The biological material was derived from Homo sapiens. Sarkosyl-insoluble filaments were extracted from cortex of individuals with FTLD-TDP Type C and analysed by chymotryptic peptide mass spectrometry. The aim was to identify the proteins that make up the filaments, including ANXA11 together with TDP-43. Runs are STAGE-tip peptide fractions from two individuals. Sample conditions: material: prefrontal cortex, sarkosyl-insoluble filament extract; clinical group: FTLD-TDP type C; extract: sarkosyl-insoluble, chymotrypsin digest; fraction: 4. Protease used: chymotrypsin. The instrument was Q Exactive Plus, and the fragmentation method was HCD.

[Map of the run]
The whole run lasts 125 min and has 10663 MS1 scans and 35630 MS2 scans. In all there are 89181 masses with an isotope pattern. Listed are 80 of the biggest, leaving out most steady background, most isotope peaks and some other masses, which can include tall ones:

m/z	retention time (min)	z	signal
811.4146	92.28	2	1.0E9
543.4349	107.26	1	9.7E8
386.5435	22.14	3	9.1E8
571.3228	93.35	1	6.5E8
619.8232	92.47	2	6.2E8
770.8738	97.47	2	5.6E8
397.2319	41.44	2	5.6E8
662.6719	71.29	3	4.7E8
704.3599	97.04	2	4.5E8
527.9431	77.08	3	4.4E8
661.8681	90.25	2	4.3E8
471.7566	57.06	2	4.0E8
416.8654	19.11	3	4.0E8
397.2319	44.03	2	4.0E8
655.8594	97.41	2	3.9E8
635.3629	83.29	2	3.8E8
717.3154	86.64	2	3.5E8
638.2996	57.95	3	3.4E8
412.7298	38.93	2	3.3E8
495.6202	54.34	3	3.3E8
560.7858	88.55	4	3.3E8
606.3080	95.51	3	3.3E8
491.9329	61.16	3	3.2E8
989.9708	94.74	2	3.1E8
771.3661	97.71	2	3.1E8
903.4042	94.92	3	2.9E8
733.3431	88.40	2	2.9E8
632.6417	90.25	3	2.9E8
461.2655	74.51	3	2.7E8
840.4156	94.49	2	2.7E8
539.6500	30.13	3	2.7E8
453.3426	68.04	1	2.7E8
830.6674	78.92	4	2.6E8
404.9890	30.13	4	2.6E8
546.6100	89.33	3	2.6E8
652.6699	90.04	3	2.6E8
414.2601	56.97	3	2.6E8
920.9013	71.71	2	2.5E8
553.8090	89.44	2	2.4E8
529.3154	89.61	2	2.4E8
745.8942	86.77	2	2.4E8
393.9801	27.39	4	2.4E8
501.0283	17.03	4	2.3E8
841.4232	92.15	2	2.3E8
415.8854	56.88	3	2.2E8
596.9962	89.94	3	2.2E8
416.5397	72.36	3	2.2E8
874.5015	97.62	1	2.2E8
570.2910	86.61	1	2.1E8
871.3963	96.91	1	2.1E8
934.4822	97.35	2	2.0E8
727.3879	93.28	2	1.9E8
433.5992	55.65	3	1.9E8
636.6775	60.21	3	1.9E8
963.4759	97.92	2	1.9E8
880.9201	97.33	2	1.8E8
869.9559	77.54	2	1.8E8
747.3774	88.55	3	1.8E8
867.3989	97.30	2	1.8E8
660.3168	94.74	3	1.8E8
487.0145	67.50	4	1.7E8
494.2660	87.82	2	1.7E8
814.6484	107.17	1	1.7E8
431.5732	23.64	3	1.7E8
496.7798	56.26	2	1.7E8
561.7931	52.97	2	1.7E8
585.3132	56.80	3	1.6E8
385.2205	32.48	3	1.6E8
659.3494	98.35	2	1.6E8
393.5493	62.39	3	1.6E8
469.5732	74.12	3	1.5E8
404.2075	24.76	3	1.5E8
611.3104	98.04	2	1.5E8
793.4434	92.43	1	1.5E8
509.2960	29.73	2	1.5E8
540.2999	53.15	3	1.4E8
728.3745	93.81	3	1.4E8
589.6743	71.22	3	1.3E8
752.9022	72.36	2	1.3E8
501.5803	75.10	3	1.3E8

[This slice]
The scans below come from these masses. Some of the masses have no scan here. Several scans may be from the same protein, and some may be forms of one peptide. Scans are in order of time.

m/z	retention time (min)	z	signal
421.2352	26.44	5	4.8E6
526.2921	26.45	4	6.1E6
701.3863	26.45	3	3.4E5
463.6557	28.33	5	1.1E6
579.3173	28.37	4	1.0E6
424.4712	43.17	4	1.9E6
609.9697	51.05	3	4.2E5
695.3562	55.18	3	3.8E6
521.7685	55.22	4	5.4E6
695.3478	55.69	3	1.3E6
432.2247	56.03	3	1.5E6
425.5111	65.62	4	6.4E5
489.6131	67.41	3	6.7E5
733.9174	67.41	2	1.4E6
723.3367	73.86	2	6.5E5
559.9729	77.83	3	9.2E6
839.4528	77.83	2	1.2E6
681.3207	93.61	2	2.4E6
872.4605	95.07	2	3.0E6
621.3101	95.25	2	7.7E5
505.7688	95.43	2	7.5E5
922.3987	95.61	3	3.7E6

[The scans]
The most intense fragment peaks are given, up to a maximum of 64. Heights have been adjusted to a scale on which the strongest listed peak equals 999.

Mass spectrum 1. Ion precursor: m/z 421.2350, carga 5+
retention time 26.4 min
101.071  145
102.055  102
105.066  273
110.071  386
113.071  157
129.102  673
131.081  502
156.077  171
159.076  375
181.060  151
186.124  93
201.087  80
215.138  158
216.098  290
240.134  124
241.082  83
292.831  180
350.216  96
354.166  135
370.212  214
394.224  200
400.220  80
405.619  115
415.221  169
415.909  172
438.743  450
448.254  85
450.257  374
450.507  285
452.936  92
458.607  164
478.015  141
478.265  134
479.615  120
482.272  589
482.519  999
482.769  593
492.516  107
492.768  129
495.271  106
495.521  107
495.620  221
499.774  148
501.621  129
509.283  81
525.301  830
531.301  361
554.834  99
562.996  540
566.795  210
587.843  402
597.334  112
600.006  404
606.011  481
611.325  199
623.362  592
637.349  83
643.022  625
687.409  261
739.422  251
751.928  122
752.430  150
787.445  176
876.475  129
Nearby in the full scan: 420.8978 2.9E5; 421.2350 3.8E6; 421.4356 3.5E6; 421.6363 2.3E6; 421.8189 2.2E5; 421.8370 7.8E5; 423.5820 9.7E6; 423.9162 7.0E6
Hits:
#1 ASQELAEKALGKHKERIGH	near certain
Fragment ions:
101.071  145 imm. Q
102.055  102 imm. E
105.066  273 unknown
110.071  386 imm. H
113.071  157 unknown
129.102  673 unknown
131.081  502 a2
156.077  171 y1
159.076  375 b2
181.060  151 unknown
186.124  93 internal-GK
201.087  80 internal-AE
215.138  158 unknown
216.098  290 internal-SQ
240.134  124 unknown
241.082  83 unknown
292.831  180 y7 3+
350.216  96 unknown
354.166  135 unknown
370.212  214 y6 2+
394.224  200 unknown
400.220  80 internal-AEKA
405.619  115 unknown
415.221  169 unknown
415.909  172 y11 3+
438.743  450 y7 2+
448.254  85 unknown
450.257  374 unknown
450.507  285 unknown
452.936  92 unknown
458.607  164 y12 3+
478.015  141 unknown
478.265  134 unknown
479.615  120 unknown
482.272  589 unknown
482.519  999 unknown
482.769  593 unknown
492.516  107 unknown
492.768  129 unknown
495.271  106 unknown
495.521  107 unknown
495.620  221 unknown
499.774  148 unknown
501.621  129 y13 3+
509.283  81 unknown
525.301  830 y14 3+
531.301  361 y9 2+
554.834  99 unknown
562.996  540 y15 3+
566.795  210 unknown
587.843  402 y10 2+
597.334  112 unknown
600.006  404 unknown
606.011  481 y16 3+
611.325  199 y5
623.362  592 y11 2+
637.349  83 unknown
643.022  625 unknown
687.409  261 y12 2+
739.422  251 y6
751.928  122 y13 2+
752.430  150 y13 2+ 13C
787.445  176 y14 2+
876.475  129 y7

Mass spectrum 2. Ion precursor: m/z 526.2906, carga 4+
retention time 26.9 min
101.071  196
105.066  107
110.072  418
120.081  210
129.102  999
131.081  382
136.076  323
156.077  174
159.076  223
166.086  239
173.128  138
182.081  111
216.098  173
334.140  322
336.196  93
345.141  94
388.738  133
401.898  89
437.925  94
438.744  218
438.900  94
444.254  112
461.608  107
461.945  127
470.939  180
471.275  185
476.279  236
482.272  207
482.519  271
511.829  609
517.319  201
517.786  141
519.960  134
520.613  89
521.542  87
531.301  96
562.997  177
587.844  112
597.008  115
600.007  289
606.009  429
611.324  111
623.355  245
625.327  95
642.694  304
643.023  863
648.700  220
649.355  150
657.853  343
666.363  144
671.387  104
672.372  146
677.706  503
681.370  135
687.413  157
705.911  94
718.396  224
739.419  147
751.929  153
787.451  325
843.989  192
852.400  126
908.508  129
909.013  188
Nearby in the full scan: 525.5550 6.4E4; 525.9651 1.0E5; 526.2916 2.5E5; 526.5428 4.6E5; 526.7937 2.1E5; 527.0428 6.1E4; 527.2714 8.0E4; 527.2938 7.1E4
Same neutral mass as scan 1, at another charge and at about the same time. Recurring here: scan 1's y9 2+, y10 2+, y11 2+, y12 2+, y13 2+, y14 2+, y15 3+ and y16 3+.
Hits:
#1 ASQELAEKALGKHKERIGH	near certain
Fragment ions:
101.071  196 imm. Q
105.066  107 unknown
110.072  418 imm. H
120.081  210 unknown
129.102  999 unknown
131.081  382 a2
136.076  323 unknown
156.077  174 y1
159.076  223 b2
166.086  239 unknown
173.128  138 unknown
182.081  111 unknown
216.098  173 unknown
334.140  322 unknown
336.196  93 unknown
345.141  94 internal-SQE
388.738  133 unknown
401.898  89 unknown
437.925  94 unknown
438.744  218 y7 2+
438.900  94 unknown
444.254  112 unknown
461.608  107 unknown
461.945  127 unknown
470.939  180 unknown
471.275  185 unknown
476.279  236 unknown
482.272  207 unknown
482.519  271 unknown
511.829  609 unknown
517.319  201 unknown
517.786  141 unknown
519.960  134 unknown
520.613  89 unknown
521.542  87 unknown
531.301  96 y9 2+
562.997  177 y15 3+
587.844  112 y10 2+
597.008  115 unknown
600.007  289 unknown
606.009  429 y16 3+
611.324  111 y5
623.355  245 y11 2+
625.327  95 unknown
642.694  304 unknown
643.023  863 unknown
648.700  220 y17 3+
649.355  150 unknown
657.853  343 unknown
666.363  144 unknown
671.387  104 unknown
672.372  146 unknown
677.706  503 y18 3+
681.370  135 unknown
687.413  157 y12 2+
705.911  94 unknown
718.396  224 unknown
739.419  147 y6
751.929  153 y13 2+
787.451  325 y14 2+
843.989  192 y15 2+
852.400  126 unknown
908.508  129 y16 2+
909.013  188 y16 2+ 13C

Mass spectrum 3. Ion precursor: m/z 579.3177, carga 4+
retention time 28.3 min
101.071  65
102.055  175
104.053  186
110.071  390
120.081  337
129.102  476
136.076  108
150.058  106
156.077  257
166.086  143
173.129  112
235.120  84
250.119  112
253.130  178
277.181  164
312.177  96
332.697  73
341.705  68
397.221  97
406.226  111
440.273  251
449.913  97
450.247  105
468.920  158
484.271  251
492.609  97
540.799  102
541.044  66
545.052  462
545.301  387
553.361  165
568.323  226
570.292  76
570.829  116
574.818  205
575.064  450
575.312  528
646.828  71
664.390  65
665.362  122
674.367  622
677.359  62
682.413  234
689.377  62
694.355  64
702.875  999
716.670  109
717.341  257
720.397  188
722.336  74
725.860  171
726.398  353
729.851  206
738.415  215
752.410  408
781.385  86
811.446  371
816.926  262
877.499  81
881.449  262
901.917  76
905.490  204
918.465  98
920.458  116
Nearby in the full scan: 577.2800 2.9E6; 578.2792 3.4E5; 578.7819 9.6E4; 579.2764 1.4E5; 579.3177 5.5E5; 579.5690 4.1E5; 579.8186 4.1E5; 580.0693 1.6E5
Hits:
#1 KRNPANRLGAGPDGVEEIKRH	near certain
Fragment ions:
101.071  65 unknown
102.055  175 imm. E
104.053  186 unknown
110.071  390 imm. H
120.081  337 unknown
129.102  476 unknown
136.076  108 unknown
150.058  106 unknown
156.077  257 y1
166.086  143 unknown
173.129  112 unknown
235.120  84 unknown
250.119  112 unknown
253.130  178 unknown
277.181  164 y4 2+
312.177  96 y2
332.697  73 y5-H2O 2+
341.705  68 y5 2+
397.221  97 y6-H2O 2+
406.226  111 y6 2+
440.273  251 y3
449.913  97 b13 3+
450.247  105 b13 3+ 13C
468.920  158 b14 3+
484.271  251 y8 2+
492.609  97 unknown
540.799  102 unknown
541.044  66 unknown
545.052  462 unknown
545.301  387 y15 3+
553.361  165 y4
568.323  226 b11 2+
570.292  76 unknown
570.829  116 unknown
574.818  205 prec-H2O 4+
575.064  450 prec-NH3 4+
575.312  528 prec-NH3 4+ 13C
646.828  71 unknown
664.390  65 y5-H2O
665.362  122 y5-NH3
674.367  622 b13 2+
677.359  62 y19 3+
682.413  234 unknown
689.377  62 unknown
694.355  64 b14-NH3 2+
702.875  999 b14 2+
716.670  109 unknown
717.341  257 unknown
720.397  188 b20 3+
722.336  74 unknown
725.860  171 unknown
726.398  353 unknown
729.851  206 unknown
738.415  215 unknown
752.410  408 b15 2+
781.385  86 unknown
811.446  371 y6
816.926  262 b16 2+
877.499  81 unknown
881.449  262 b17 2+
901.917  76 unknown
905.490  204 unknown
918.465  98 unknown
920.458  116 unknown

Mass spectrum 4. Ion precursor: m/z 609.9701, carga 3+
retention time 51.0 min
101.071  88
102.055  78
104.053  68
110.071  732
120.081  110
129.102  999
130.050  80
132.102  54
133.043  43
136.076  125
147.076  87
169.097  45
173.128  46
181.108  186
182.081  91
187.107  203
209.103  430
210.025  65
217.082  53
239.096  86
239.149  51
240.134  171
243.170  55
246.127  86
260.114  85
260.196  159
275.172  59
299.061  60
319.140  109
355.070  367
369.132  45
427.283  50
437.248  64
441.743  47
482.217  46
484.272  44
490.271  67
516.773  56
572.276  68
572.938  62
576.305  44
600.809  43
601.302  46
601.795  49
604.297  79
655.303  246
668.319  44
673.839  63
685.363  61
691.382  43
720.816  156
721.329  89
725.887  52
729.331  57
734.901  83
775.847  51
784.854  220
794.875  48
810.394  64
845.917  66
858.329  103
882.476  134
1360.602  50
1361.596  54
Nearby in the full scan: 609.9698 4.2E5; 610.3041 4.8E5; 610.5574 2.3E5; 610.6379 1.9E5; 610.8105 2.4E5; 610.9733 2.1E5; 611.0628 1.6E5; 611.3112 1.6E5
Hits:
#1 HAC(+57.02)IGGTNVRNEMQKL	near certain
Fragment ions:
101.071  88 imm. Q
102.055  78 imm. E
104.053  68 imm. M
110.071  732 imm. H
120.081  110 unknown
129.102  999 unknown
130.050  80 unknown
132.102  54 y1
133.043  43 imm. C(cam)
136.076  125 unknown
147.076  87 unknown
169.097  45 unknown
173.128  46 unknown
181.108  186 a2
182.081  91 unknown
187.107  203 unknown
209.103  430 b2
210.025  65 unknown
217.082  53 unknown
239.096  86 unknown
239.149  51 unknown
240.134  171 unknown
243.170  55 y2-NH3
246.127  86 unknown
260.114  85 unknown
260.196  159 y2
275.172  59 unknown
299.061  60 unknown
319.140  109 unknown
355.070  367 unknown
369.132  45 b3
427.283  50 unknown
437.248  64 unknown
441.743  47 unknown
482.217  46 b4
484.272  44 unknown
490.271  67 unknown
516.773  56 unknown
572.276  68 unknown
572.938  62 unknown
576.305  44 unknown
600.809  43 unknown
601.302  46 unknown
601.795  49 unknown
604.297  79 prec-NH3 3+
655.303  246 b12 2+
668.319  44 unknown
673.839  63 y12 2+
685.363  61 unknown
691.382  43 unknown
720.816  156 b13 2+
721.329  89 unknown
725.887  52 unknown
729.331  57 unknown
734.901  83 unknown
775.847  51 b14-H2O 2+
784.854  220 b14 2+
794.875  48 unknown
810.394  64 y14 2+
845.917  66 y15 2+
858.329  103 unknown
882.476  134 unknown
1360.602  50 unknown
1361.596  54 unknown

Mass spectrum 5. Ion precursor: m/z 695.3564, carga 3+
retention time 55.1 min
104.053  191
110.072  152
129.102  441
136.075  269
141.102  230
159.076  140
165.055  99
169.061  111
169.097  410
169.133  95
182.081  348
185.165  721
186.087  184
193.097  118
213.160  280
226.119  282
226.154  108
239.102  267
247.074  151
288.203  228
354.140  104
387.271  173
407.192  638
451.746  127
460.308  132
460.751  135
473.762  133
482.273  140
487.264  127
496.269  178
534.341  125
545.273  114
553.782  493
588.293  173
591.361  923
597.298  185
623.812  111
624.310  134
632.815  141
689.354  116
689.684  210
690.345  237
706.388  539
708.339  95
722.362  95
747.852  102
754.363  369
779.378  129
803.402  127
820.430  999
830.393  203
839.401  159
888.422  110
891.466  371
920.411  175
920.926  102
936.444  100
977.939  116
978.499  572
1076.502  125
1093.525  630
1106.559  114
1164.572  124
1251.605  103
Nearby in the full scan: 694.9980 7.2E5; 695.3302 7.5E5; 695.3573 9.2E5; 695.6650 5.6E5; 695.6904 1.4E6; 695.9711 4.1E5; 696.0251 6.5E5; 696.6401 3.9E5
Hits:
#1 VLKHSGPNSADSANDGFVRL	near certain
Fragment ions:
104.053  191 unknown
110.072  152 imm. H
129.102  441 unknown
136.075  269 unknown
141.102  230 unknown
159.076  140 internal-SA
165.055  99 unknown
169.061  111 unknown
169.097  410 unknown
169.133  95 unknown
182.081  348 unknown
185.165  721 a2
186.087  184 internal-AN
193.097  118 unknown
213.160  280 b2
226.119  282 unknown
226.154  108 unknown
239.102  267 unknown
247.074  151 unknown
288.203  228 y2
354.140  104 unknown
387.271  173 y3
407.192  638 unknown
451.746  127 b9-H2O 2+
460.308  132 unknown
460.751  135 b9 2+
473.762  133 unknown
482.273  140 unknown
487.264  127 b10-H2O 2+
496.269  178 b10 2+
534.341  125 y4
545.273  114 b11-NH3 2+
553.782  493 b11 2+
588.293  173 b12-H2O 2+
591.361  923 y5
597.298  185 b12 2+
623.812  111 b13-H2O 2+
624.310  134 b13-NH3 2+
632.815  141 b13 2+
689.354  116 prec-H2O 3+
689.684  210 prec-NH3 3+
690.345  237 unknown
706.388  539 y6
708.339  95 unknown
722.362  95 unknown
747.852  102 unknown
754.363  369 unknown
779.378  129 unknown
803.402  127 y7-NH3
820.430  999 y7
830.393  203 unknown
839.401  159 unknown
888.422  110 unknown
891.466  371 y8
920.411  175 unknown
920.926  102 unknown
936.444  100 y18 2+
977.939  116 unknown
978.499  572 y9
1076.502  125 y10-NH3
1093.525  630 y10
1106.559  114 b11
1164.572  124 y11
1251.605  103 y12

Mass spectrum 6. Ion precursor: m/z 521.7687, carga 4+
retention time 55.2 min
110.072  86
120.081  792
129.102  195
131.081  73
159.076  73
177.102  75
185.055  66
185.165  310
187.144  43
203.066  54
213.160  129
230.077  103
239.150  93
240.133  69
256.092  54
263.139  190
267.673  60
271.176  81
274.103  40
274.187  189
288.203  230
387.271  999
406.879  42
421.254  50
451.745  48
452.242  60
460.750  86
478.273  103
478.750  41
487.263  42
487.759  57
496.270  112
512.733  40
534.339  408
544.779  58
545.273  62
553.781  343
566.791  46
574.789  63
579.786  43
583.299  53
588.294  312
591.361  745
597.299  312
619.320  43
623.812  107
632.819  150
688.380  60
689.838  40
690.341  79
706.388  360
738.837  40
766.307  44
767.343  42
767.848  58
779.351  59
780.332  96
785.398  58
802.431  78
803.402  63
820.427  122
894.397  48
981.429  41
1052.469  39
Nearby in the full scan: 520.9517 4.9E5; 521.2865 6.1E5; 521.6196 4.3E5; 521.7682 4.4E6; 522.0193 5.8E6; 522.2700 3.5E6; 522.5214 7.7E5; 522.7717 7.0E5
Same neutral mass as scan 5, at another charge and at about the same time. The peaks in common include that scan's b12 2+, b13 2+, y2, y3, y4, y5, y6 and y7.
Hits:
#1 VLKHSGPNSADSANDGFVRL	near certain
Fragment ions:
110.072  86 imm. H
120.081  792 imm. F
129.102  195 unknown
131.081  73 internal-SA-CO
159.076  73 internal-SA
177.102  75 unknown
185.055  66 internal-DS-H2O
185.165  310 a2
187.144  43 unknown
203.066  54 internal-DS
213.160  129 b2
230.077  103 internal-ND
239.150  93 unknown
240.133  69 unknown
256.092  54 internal-SAD-H2O
263.139  190 unknown
267.673  60 y4 2+
271.176  81 y2-NH3
274.103  40 internal-SAD
274.187  189 unknown
288.203  230 y2
387.271  999 y3
406.879  42 unknown
421.254  50 unknown
451.745  48 b9-H2O 2+
452.242  60 b9-NH3 2+
460.750  86 b9 2+
478.273  103 unknown
478.750  41 unknown
487.263  42 b10-H2O 2+
487.759  57 b10-NH3 2+
496.270  112 b10 2+
512.733  40 unknown
534.339  408 y4
544.779  58 b11-H2O 2+
545.273  62 b11-NH3 2+
553.781  343 b11 2+
566.791  46 unknown
574.789  63 unknown
579.786  43 unknown
583.299  53 unknown
588.294  312 b12-H2O 2+
591.361  745 y5
597.299  312 b12 2+
619.320  43 unknown
623.812  107 b13-H2O 2+
632.819  150 b13 2+
688.380  60 y6-H2O
689.838  40 b14 2+
690.341  79 unknown
706.388  360 y6
738.837  40 b15-NH3 2+
766.307  44 unknown
767.343  42 b16-NH3 2+
767.848  58 b16-NH3 2+ 13C
779.351  59 unknown
780.332  96 unknown
785.398  58 unknown
802.431  78 unknown
803.402  63 y7-NH3
820.427  122 y7
894.397  48 unknown
981.429  41 unknown
1052.469  39 unknown

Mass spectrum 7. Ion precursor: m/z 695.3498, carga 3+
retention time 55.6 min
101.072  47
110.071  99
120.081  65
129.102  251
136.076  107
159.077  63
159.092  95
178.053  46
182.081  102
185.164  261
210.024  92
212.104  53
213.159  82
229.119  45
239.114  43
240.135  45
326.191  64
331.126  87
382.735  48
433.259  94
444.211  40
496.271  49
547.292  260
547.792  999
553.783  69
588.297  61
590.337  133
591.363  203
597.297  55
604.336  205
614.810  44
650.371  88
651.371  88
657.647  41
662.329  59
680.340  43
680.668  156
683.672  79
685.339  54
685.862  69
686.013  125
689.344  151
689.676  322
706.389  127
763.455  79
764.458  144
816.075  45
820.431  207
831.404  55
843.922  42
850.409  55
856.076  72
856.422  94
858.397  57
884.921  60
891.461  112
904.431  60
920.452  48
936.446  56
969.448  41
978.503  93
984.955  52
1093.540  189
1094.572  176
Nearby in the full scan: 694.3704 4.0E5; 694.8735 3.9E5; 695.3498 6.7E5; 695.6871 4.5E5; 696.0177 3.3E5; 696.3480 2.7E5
Same neutral mass as scan 6, in a different charge state and at about the same time. The peaks in common include scan 6's b2, b10 2+, b11 2+, b12 2+, y5, y6 and y7.
Hits:
#1 VLKHSGPNSADSANDGFVRL	very likely
Fragment ions:
101.072  47 unknown
110.071  99 imm. H
120.081  65 imm. F
129.102  251 unknown
136.076  107 unknown
159.077  63 unknown
159.092  95 unknown
178.053  46 unknown
182.081  102 unknown
185.164  261 a2
210.024  92 unknown
212.104  53 unknown
213.159  82 b2
229.119  45 unknown
239.114  43 unknown
240.135  45 unknown
326.191  64 unknown
331.126  87 unknown
382.735  48 unknown
433.259  94 unknown
444.211  40 unknown
496.271  49 b10 2+
547.292  260 unknown
547.792  999 unknown
553.783  69 b11 2+
588.297  61 b12-H2O 2+
590.337  133 unknown
591.363  203 y5
597.297  55 b12 2+
604.336  205 unknown
614.810  44 unknown
650.371  88 unknown
651.371  88 unknown
657.647  41 unknown
662.329  59 y19 3+
680.340  43 unknown
680.668  156 unknown
683.672  79 unknown
685.339  54 unknown
685.862  69 unknown
686.013  125 unknown
689.344  151 prec-H2O 3+
689.676  322 prec-NH3 3+
706.389  127 y6
763.455  79 unknown
764.458  144 unknown
816.075  45 unknown
820.431  207 y7
831.404  55 unknown
843.922  42 unknown
850.409  55 unknown
856.076  72 unknown
856.422  94 unknown
858.397  57 unknown
884.921  60 unknown
891.461  112 y8
904.431  60 unknown
920.452  48 unknown
936.446  56 y18 2+
969.448  41 unknown
978.503  93 y9
984.955  52 unknown
1093.540  189 y10
1094.572  176 unknown

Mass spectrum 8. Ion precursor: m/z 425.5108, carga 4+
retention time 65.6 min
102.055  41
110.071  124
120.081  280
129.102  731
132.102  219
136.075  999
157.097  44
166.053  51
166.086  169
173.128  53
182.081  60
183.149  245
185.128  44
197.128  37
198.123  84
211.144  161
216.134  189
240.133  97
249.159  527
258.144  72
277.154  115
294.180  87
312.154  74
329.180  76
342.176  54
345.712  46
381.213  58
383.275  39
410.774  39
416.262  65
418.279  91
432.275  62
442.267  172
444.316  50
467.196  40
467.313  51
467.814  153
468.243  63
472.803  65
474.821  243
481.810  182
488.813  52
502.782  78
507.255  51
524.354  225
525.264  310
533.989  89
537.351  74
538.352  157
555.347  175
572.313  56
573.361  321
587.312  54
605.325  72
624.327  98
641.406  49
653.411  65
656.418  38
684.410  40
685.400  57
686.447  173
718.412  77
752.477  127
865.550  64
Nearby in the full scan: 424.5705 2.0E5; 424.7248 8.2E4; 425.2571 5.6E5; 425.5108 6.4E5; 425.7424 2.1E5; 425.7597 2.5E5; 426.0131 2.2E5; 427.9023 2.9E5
Hits:
#1 VPRIASKPIIVGSSKF	near certain
Fragment ions:
102.055  41 unknown
110.071  124 unknown
120.081  280 imm. F
129.102  731 unknown
132.102  219 unknown
136.075  999 unknown
157.097  44 unknown
166.053  51 unknown
166.086  169 y1
173.128  53 unknown
182.081  60 unknown
183.149  245 unknown
185.128  44 unknown
197.128  37 b2
198.123  84 unknown
211.144  161 unknown
216.134  189 unknown
240.133  97 unknown
249.159  527 unknown
258.144  72 unknown
277.154  115 y2-NH3
294.180  87 y2
312.154  74 unknown
329.180  76 unknown
342.176  54 unknown
345.712  46 unknown
381.213  58 y3
383.275  39 unknown
410.774  39 unknown
416.262  65 b8-H2O 2+
418.279  91 unknown
432.275  62 unknown
442.267  172 unknown
444.316  50 unknown
467.196  40 unknown
467.313  51 unknown
467.814  153 unknown
468.243  63 y4
472.803  65 b9-H2O 2+
474.821  243 unknown
481.810  182 b9 2+
488.813  52 unknown
502.782  78 unknown
507.255  51 y5-H2O
524.354  225 unknown
525.264  310 y5
533.989  89 y15 3+
537.351  74 b5
538.352  157 b10 2+
555.347  175 unknown
572.313  56 unknown
573.361  321 unknown
587.312  54 unknown
605.325  72 unknown
624.327  98 y6
641.406  49 unknown
653.411  65 internal-PRIASK
656.418  38 unknown
684.410  40 unknown
685.400  57 unknown
686.447  173 unknown
718.412  77 unknown
752.477  127 b7
865.550  64 unknown

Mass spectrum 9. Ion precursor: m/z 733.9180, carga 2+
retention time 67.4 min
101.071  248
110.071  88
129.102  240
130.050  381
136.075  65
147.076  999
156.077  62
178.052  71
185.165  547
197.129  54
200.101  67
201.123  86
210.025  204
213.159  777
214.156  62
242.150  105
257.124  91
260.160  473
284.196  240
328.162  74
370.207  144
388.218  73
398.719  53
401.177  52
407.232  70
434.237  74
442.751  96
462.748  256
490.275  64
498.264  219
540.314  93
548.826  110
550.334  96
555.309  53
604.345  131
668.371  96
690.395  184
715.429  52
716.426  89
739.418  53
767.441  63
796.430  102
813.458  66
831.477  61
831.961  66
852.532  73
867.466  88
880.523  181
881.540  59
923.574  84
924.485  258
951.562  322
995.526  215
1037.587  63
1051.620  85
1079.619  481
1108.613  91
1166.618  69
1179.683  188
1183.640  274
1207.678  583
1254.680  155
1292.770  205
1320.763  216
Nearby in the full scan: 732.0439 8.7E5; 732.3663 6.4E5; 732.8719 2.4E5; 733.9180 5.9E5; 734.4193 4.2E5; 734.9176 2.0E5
Hits:
#1 VLAPTRELAQQIQ	near certain
Fragment ions:
101.071  248 imm. Q
110.071  88 unknown
129.102  240 unknown
130.050  381 y1-NH3
136.075  65 unknown
147.076  999 y1
156.077  62 unknown
178.052  71 unknown
185.165  547 a2
197.129  54 unknown
200.101  67 internal-AQ
201.123  86 unknown
210.025  204 unknown
213.159  777 b2
214.156  62 unknown
242.150  105 y2-H2O
257.124  91 internal-QQ
260.160  473 y2
284.196  240 b3
328.162  74 internal-AQQ
370.207  144 y3-H2O
388.218  73 y3
398.719  53 unknown
401.177  52 unknown
407.232  70 unknown
434.237  74 unknown
442.751  96 unknown
462.748  256 unknown
490.275  64 unknown
498.264  219 y4-H2O
540.314  93 b10 2+
548.826  110 unknown
550.334  96 unknown
555.309  53 unknown
604.345  131 b11 2+
668.371  96 internal-PTRELA
690.395  184 unknown
715.429  52 unknown
716.426  89 unknown
739.418  53 unknown
767.441  63 b7
796.430  102 unknown
813.458  66 unknown
831.477  61 unknown
831.961  66 unknown
852.532  73 a8
867.466  88 unknown
880.523  181 b8
881.540  59 unknown
923.574  84 unknown
924.485  258 unknown
951.562  322 b9
995.526  215 unknown
1037.587  63 unknown
1051.620  85 a10
1079.619  481 b10
1108.613  91 unknown
1166.618  69 y10-NH3
1179.683  188 a11
1183.640  274 y10
1207.678  583 b11
1254.680  155 y11
1292.770  205 a12
1320.763  216 b12

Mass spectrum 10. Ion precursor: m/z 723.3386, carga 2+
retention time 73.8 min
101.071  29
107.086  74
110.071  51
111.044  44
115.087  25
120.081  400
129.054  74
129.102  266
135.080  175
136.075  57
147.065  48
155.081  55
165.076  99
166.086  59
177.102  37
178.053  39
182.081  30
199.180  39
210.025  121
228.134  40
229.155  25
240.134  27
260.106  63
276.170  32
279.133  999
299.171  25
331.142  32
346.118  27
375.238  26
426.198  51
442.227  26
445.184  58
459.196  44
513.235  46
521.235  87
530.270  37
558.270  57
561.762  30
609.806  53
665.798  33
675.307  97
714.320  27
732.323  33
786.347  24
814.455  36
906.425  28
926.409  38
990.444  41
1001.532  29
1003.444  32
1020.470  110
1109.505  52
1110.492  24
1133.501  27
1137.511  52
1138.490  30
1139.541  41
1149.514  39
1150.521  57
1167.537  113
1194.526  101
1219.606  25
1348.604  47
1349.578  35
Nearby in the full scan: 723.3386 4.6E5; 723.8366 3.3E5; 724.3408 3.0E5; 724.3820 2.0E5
Hits:
#1 FKVGSGDTNNFPY	very likely
Fragment ions:
101.071  29 unknown
107.086  74 unknown
110.071  51 unknown
111.044  44 unknown
115.087  25 unknown
120.081  400 imm. F
129.054  74 unknown
129.102  266 unknown
135.080  175 unknown
136.075  57 imm. Y
147.065  48 unknown
155.081  55 unknown
165.076  99 unknown
166.086  59 unknown
177.102  37 unknown
178.053  39 unknown
182.081  30 y1
199.180  39 unknown
210.025  121 unknown
228.134  40 unknown
229.155  25 unknown
240.134  27 unknown
260.106  63 unknown
276.170  32 b2
279.133  999 y2
299.171  25 unknown
331.142  32 unknown
346.118  27 unknown
375.238  26 b3
426.198  51 y3
442.227  26 unknown
445.184  58 unknown
459.196  44 unknown
513.235  46 unknown
521.235  87 unknown
530.270  37 unknown
558.270  57 unknown
561.762  30 unknown
609.806  53 unknown
665.798  33 unknown
675.307  97 unknown
714.320  27 unknown
732.323  33 unknown
786.347  24 unknown
814.455  36 unknown
906.425  28 b9
926.409  38 unknown
990.444  41 unknown
1001.532  29 unknown
1003.444  32 b10-NH3
1020.470  110 b10
1109.505  52 unknown
1110.492  24 unknown
1133.501  27 unknown
1137.511  52 unknown
1138.490  30 unknown
1139.541  41 a11
1149.514  39 unknown
1150.521  57 b11-NH3
1167.537  113 b11
1194.526  101 unknown
1219.606  25 unknown
1348.604  47 unknown
1349.578  35 unknown

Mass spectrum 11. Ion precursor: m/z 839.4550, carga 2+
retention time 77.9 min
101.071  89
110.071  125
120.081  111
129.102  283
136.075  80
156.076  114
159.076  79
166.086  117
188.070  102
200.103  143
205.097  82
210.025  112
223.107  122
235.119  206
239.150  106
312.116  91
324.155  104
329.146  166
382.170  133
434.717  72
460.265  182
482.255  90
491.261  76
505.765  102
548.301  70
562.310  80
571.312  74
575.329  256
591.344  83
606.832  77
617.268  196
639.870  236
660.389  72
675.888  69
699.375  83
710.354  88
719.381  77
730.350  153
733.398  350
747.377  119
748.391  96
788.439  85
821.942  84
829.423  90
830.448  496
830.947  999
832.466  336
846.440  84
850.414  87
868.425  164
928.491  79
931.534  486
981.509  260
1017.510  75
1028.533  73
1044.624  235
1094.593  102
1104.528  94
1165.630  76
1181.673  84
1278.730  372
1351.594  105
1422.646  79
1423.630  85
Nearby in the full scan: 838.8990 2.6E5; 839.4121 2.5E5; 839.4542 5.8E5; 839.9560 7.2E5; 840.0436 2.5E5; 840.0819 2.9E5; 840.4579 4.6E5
Hits:
#1 QAEAPHIVVGTPGRVF	near certain
Fragment ions:
101.071  89 a1
110.071  125 imm. H
120.081  111 imm. F
129.102  283 unknown
136.075  80 unknown
156.076  114 unknown
159.076  79 internal-GT
166.086  117 y1
188.070  102 unknown
200.103  143 b2
205.097  82 unknown
210.025  112 unknown
223.107  122 unknown
235.119  206 internal-PH
239.150  106 unknown
312.116  91 b3-NH3
324.155  104 unknown
329.146  166 b3
382.170  133 b4-H2O
434.717  72 unknown
460.265  182 y4-H2O
482.255  90 unknown
491.261  76 unknown
505.765  102 unknown
548.301  70 unknown
562.310  80 unknown
571.312  74 unknown
575.329  256 y5
591.344  83 y11 2+
606.832  77 unknown
617.268  196 b6-NH3
639.870  236 y12 2+
660.389  72 unknown
675.888  69 unknown
699.375  83 unknown
710.354  88 unknown
719.381  77 a7
730.350  153 b7-NH3
733.398  350 y7
747.377  119 b7
748.391  96 unknown
788.439  85 unknown
821.942  84 unknown
829.423  90 b8-NH3
830.448  496 prec-H2O 2+
830.947  999 prec-NH3 2+
832.466  336 y8
846.440  84 b8
850.414  87 unknown
868.425  164 unknown
928.491  79 b9-NH3
931.534  486 y9
981.509  260 unknown
1017.510  75 unknown
1028.533  73 unknown
1044.624  235 y10
1094.593  102 unknown
1104.528  94 unknown
1165.630  76 unknown
1181.673  84 y11
1278.730  372 y12
1351.594  105 unknown
1422.646  79 unknown
1423.630  85 unknown

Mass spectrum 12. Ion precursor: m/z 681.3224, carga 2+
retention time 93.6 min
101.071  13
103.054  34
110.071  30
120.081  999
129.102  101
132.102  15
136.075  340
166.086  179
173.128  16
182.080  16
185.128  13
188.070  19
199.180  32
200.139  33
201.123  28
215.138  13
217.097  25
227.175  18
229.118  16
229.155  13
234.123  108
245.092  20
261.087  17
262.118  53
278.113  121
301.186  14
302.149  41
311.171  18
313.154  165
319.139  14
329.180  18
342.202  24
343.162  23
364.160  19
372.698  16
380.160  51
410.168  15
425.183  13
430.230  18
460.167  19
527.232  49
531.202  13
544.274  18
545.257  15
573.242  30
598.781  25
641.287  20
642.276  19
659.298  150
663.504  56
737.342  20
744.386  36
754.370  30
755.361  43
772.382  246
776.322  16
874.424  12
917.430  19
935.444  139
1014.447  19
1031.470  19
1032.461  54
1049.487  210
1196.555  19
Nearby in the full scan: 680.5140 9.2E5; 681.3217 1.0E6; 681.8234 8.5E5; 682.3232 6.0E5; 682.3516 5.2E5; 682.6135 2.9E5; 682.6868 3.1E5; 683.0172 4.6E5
Hits:
#1 KATENDIYNFF	near certain
Fragment ions:
101.071  13 unknown
103.054  34 unknown
110.071  30 unknown
120.081  999 imm. F
129.102  101 unknown
132.102  15 unknown
136.075  340 imm. Y
166.086  179 y1
173.128  16 unknown
182.080  16 unknown
185.128  13 unknown
188.070  19 unknown
199.180  32 unknown
200.139  33 b2
201.123  28 internal-DI-CO
215.138  13 unknown
217.097  25 unknown
227.175  18 unknown
229.118  16 internal-DI
229.155  13 unknown
234.123  108 internal-NF-CO
245.092  20 unknown
261.087  17 unknown
262.118  53 internal-NF
278.113  121 internal-YN
301.186  14 b3
302.149  41 unknown
311.171  18 unknown
313.154  165 y2
319.139  14 unknown
329.180  18 unknown
342.202  24 unknown
343.162  23 internal-NDI
364.160  19 unknown
372.698  16 unknown
380.160  51 unknown
410.168  15 y3-NH3
425.183  13 internal-YNF
430.230  18 b4
460.167  19 internal-TEND
527.232  49 unknown
531.202  13 unknown
544.274  18 b5
545.257  15 unknown
573.242  30 unknown
598.781  25 b10 2+
641.287  20 b6-H2O
642.276  19 b6-NH3
659.298  150 b6
663.504  56 unknown
737.342  20 unknown
744.386  36 a7
754.370  30 b7-H2O
755.361  43 b7-NH3
772.382  246 b7
776.322  16 unknown
874.424  12 unknown
917.430  19 b8-H2O
935.444  139 b8
1014.447  19 unknown
1031.470  19 b9-H2O
1032.461  54 b9-NH3
1049.487  210 b9
1196.555  19 b10

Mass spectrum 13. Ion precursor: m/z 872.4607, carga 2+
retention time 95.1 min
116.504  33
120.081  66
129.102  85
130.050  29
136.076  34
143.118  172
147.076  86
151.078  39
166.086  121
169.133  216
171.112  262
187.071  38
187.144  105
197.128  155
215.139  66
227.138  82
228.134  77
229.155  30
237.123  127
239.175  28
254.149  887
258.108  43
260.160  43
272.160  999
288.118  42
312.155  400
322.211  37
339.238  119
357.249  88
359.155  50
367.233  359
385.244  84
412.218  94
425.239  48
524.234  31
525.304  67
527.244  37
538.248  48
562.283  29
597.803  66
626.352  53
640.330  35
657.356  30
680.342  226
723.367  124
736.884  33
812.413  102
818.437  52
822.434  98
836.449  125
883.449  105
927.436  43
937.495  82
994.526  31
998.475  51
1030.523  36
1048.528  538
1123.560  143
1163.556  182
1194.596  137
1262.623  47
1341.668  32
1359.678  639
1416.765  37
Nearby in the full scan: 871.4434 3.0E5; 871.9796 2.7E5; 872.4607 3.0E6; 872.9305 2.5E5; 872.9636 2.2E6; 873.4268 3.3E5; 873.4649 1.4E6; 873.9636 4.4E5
Hits:
#1 GITLPVDPEGKITGEAF	near certain
Fragment ions:
116.504  33 unknown
120.081  66 imm. F
129.102  85 unknown
130.050  29 unknown
136.076  34 unknown
143.118  172 a2
147.076  86 unknown
151.078  39 unknown
166.086  121 y1
169.133  216 internal-PV-CO
171.112  262 b2
187.071  38 internal-EG
187.144  105 internal-IT-CO
197.128  155 internal-PV
215.139  66 internal-IT
227.138  82 unknown
228.134  77 unknown
229.155  30 unknown
237.123  127 y2
239.175  28 unknown
254.149  887 b3-H2O
258.108  43 internal-GEA
260.160  43 unknown
272.160  999 b3
288.118  42 internal-TGE
312.155  400 internal-PVD
322.211  37 unknown
339.238  119 unknown
357.249  88 a4
359.155  50 internal-TGEA
367.233  359 b4-H2O
385.244  84 b4
412.218  94 internal-PEGK
425.239  48 internal-LPVD
524.234  31 y5
525.304  67 internal-PEGKI
527.244  37 unknown
538.248  48 internal-PVDPE
562.283  29 unknown
597.803  66 unknown
626.352  53 internal-PEGKIT
640.330  35 unknown
657.356  30 unknown
680.342  226 y13 2+
723.367  124 unknown
736.884  33 y14 2+
812.413  102 unknown
818.437  52 unknown
822.434  98 y8
836.449  125 unknown
883.449  105 unknown
927.436  43 unknown
937.495  82 unknown
994.526  31 unknown
998.475  51 unknown
1030.523  36 y10-H2O
1048.528  538 y10
1123.560  143 unknown
1163.556  182 y11
1194.596  137 unknown
1262.623  47 y12
1341.668  32 y13-H2O
1359.678  639 y13
1416.765  37 unknown

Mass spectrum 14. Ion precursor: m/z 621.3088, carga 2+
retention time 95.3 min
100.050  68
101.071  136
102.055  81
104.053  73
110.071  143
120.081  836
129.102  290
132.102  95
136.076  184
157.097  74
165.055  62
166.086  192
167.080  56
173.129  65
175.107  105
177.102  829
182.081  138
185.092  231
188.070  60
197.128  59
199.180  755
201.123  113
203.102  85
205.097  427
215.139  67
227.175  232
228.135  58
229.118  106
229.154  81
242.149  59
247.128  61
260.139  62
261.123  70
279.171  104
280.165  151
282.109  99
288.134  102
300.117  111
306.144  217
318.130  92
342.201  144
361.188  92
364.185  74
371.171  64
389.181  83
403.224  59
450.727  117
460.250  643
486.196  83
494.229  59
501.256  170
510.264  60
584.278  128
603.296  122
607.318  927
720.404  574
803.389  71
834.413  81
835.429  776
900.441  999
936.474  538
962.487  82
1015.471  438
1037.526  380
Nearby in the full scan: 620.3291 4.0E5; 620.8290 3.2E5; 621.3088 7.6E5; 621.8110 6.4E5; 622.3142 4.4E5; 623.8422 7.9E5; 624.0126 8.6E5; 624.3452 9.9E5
Hits:
#1 GFTTDLFGRDL	near certain
Fragment ions:
100.050  68 unknown
101.071  136 unknown
102.055  81 unknown
104.053  73 unknown
110.071  143 unknown
120.081  836 imm. F
129.102  290 unknown
132.102  95 y1
136.076  184 unknown
157.097  74 unknown
165.055  62 unknown
166.086  192 unknown
167.080  56 unknown
173.129  65 unknown
175.107  105 internal-TT-CO
177.102  829 a2
182.081  138 unknown
185.092  231 internal-TT-H2O
188.070  60 unknown
197.128  59 unknown
199.180  755 unknown
201.123  113 unknown
203.102  85 internal-TT
205.097  427 b2
215.139  67 unknown
227.175  232 unknown
228.135  58 unknown
229.118  106 y2-H2O
229.154  81 unknown
242.149  59 unknown
247.128  61 y2
260.139  62 unknown
261.123  70 unknown
279.171  104 unknown
280.165  151 unknown
282.109  99 unknown
288.134  102 b3-H2O
300.117  111 internal-TTD-H2O
306.144  217 b3
318.130  92 internal-TTD
342.201  144 unknown
361.188  92 unknown
364.185  74 unknown
371.171  64 unknown
389.181  83 b4-H2O
403.224  59 unknown
450.727  117 unknown
460.250  643 y4
486.196  83 unknown
494.229  59 unknown
501.256  170 unknown
510.264  60 y9-H2O 2+
584.278  128 unknown
603.296  122 unknown
607.318  927 y5
720.404  574 y6
803.389  71 unknown
834.413  81 unknown
835.429  776 y7
900.441  999 unknown
936.474  538 y8
962.487  82 unknown
1015.471  438 unknown
1037.526  380 y9

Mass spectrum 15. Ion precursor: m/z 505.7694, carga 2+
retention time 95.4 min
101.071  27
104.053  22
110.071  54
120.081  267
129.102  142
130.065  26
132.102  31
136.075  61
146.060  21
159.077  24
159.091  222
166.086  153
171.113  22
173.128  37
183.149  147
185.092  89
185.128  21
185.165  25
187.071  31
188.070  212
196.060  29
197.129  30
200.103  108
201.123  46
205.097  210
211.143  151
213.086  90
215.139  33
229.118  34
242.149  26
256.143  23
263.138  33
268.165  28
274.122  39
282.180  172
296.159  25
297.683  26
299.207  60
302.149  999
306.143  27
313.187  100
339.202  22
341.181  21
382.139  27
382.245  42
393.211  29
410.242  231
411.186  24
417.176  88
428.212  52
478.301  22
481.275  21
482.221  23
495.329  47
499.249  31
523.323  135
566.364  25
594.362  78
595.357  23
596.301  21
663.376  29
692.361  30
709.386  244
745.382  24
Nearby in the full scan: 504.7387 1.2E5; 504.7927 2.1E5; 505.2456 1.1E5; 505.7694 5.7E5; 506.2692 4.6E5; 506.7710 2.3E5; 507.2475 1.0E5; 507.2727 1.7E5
Hits:
#1 PLAQLADPW	near certain
Fragment ions:
101.071  27 imm. Q
104.053  22 unknown
110.071  54 unknown
120.081  267 unknown
129.102  142 unknown
130.065  26 unknown
132.102  31 unknown
136.075  61 unknown
146.060  21 unknown
159.077  24 internal-AD-CO
159.091  222 imm. W
166.086  153 unknown
171.113  22 unknown
173.128  37 unknown
183.149  147 a2
185.092  89 internal-DP-CO
185.128  21 internal-LA
185.165  25 unknown
187.071  31 internal-AD
188.070  212 unknown
196.060  29 unknown
197.129  30 unknown
200.103  108 internal-AQ
201.123  46 unknown
205.097  210 y1
211.143  151 b2
213.086  90 internal-DP
215.139  33 unknown
229.118  34 unknown
242.149  26 internal-QL
256.143  23 unknown
263.138  33 unknown
268.165  28 unknown
274.122  39 unknown
282.180  172 b3
296.159  25 unknown
297.683  26 unknown
299.207  60 unknown
302.149  999 y2
306.143  27 unknown
313.187  100 internal-LAQ
339.202  22 unknown
341.181  21 unknown
382.139  27 unknown
382.245  42 a4
393.211  29 b4-NH3
410.242  231 b4
411.186  24 unknown
417.176  88 y3
428.212  52 internal-QLAD
478.301  22 unknown
481.275  21 unknown
482.221  23 unknown
495.329  47 a5
499.249  31 unknown
523.323  135 b5
566.364  25 a6
594.362  78 b6
595.357  23 unknown
596.301  21 unknown
663.376  29 unknown
692.361  30 b7-NH3
709.386  244 b7
745.382  24 unknown

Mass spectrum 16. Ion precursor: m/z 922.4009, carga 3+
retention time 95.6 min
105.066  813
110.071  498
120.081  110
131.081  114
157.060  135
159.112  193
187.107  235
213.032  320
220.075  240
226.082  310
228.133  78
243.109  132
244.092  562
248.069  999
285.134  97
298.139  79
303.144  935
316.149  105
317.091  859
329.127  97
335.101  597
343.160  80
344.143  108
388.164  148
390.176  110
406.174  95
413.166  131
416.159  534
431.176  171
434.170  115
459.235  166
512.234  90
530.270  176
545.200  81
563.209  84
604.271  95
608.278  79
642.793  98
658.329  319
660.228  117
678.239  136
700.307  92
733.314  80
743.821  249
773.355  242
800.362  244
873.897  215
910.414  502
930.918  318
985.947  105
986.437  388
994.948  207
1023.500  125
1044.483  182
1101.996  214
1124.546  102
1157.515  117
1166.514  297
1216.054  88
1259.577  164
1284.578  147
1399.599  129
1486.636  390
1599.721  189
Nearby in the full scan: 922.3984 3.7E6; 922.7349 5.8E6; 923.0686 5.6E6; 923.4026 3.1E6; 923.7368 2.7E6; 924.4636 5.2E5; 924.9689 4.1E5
Hits:
#1 SC(+57.02)SVEDVQNFLSDC(+57.02)TIHDGAAGVHF	near certain
Fragment ions:
105.066  813 unknown
110.071  498 imm. H
120.081  110 imm. F
131.081  114 unknown
157.060  135 unknown
159.112  193 internal-SV-CO
187.107  235 internal-SV
213.032  320 unknown
220.075  240 a2
226.082  310 unknown
228.133  78 internal-VQ
243.109  132 internal-QN
244.092  562 internal-DGA
248.069  999 b2
285.134  97 y2-H2O
298.139  79 internal-SVE-H2O
303.144  935 y2
316.149  105 internal-SVE
317.091  859 b3-H2O
329.127  97 unknown
335.101  597 b3
343.160  80 internal-DVQ
344.143  108 internal-VED
388.164  148 unknown
390.176  110 internal-QNF
406.174  95 a4
413.166  131 unknown
416.159  534 b4-H2O
431.176  171 internal-SVED
434.170  115 b4
459.235  166 y4
512.234  90 unknown
530.270  176 y5
545.200  81 b5-H2O
563.209  84 b5
604.271  95 unknown
608.278  79 unknown
642.793  98 y12 2+
658.329  319 y7
660.228  117 b6-H2O
678.239  136 b6
700.307  92 y13 2+
733.314  80 unknown
743.821  249 y14 2+
773.355  242 y8
800.362  244 y15 2+
873.897  215 y16 2+
910.414  502 y9
930.918  318 y17 2+
985.947  105 y18-H2O 2+
986.437  388 y18-NH3 2+
994.948  207 y18 2+
1023.500  125 y10
1044.483  182 y19 2+
1101.996  214 y20 2+
1124.546  102 y11
1157.515  117 y21-H2O 2+
1166.514  297 y21 2+
1216.054  88 y22 2+
1259.577  164 y23 2+
1284.578  147 y12
1399.599  129 y13
1486.636  390 y14
1599.721  189 y15

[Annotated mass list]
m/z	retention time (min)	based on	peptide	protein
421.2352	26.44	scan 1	ASQELAEKALGKHKERIGH	HNRNPF
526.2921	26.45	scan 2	ASQELAEKALGKHKERIGH	HNRNPF
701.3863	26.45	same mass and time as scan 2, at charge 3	ASQELAEKALGKHKERIGH	HNRNPF
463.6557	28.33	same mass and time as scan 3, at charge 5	KRNPANRLGAGPDGVEEIKRH	RPS6KA3
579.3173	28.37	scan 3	KRNPANRLGAGPDGVEEIKRH	RPS6KA3
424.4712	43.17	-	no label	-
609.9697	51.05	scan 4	HAC(+57.02)IGGTNVRNEMQKL	EIF4A2
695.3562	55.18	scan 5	VLKHSGPNSADSANDGFVRL	HNRNPF
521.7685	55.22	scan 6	VLKHSGPNSADSANDGFVRL	HNRNPF
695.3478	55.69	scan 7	VLKHSGPNSADSANDGFVRL	HNRNPF
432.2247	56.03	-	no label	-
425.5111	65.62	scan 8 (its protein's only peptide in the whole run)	VPRIASKPIIVGSSKF	MTMR6 (rests on one peptide)
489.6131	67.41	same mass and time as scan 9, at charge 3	VLAPTRELAQQIQ	EIF4A2 (or a close relative)
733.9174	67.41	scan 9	VLAPTRELAQQIQ	EIF4A2 (or a close relative)
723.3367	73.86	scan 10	FKVGSGDTNNFPY	NANS
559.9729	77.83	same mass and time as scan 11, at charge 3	QAEAPHIVVGTPGRVF	EIF4A2
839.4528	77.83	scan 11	QAEAPHIVVGTPGRVF	EIF4A2
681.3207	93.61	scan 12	KATENDIYNFF	HNRNPF
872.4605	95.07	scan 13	GITLPVDPEGKITGEAF	HNRNPF
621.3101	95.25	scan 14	GFTTDLFGRDL	HNRNPF
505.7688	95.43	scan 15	PLAQLADPW	RPS6KA3
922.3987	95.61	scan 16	SC(+57.02)SVEDVQNFLSDC(+57.02)TIHDGAAGVHF	HNRNPF

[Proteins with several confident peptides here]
- Scans 1, 2, 5, 6, 7, 12, 13, 14 and 16: 6 peptides of Heterogeneous nuclear ribonucleoprotein F (HNRNPF, P52597). These scans cover residues 21-45, 96-115, 140-156, 160-178, 254-264 and 299-309 of its 415 residues.
- Scans 3 and 15: 2 peptides of Ribosomal protein S6 kinase alpha-3 (RPS6KA3, P51812). These scans cover residues 2-10 and 304-324 of its 740 residues.
- Scans 4, 9 and 11: 3 peptides of Eukaryotic initiation factor 4A-II (EIF4A2, Q14240). These scans cover residues 106-118 and 133-164 of its 407 residues. 1 of the peptides could also come from a close relative.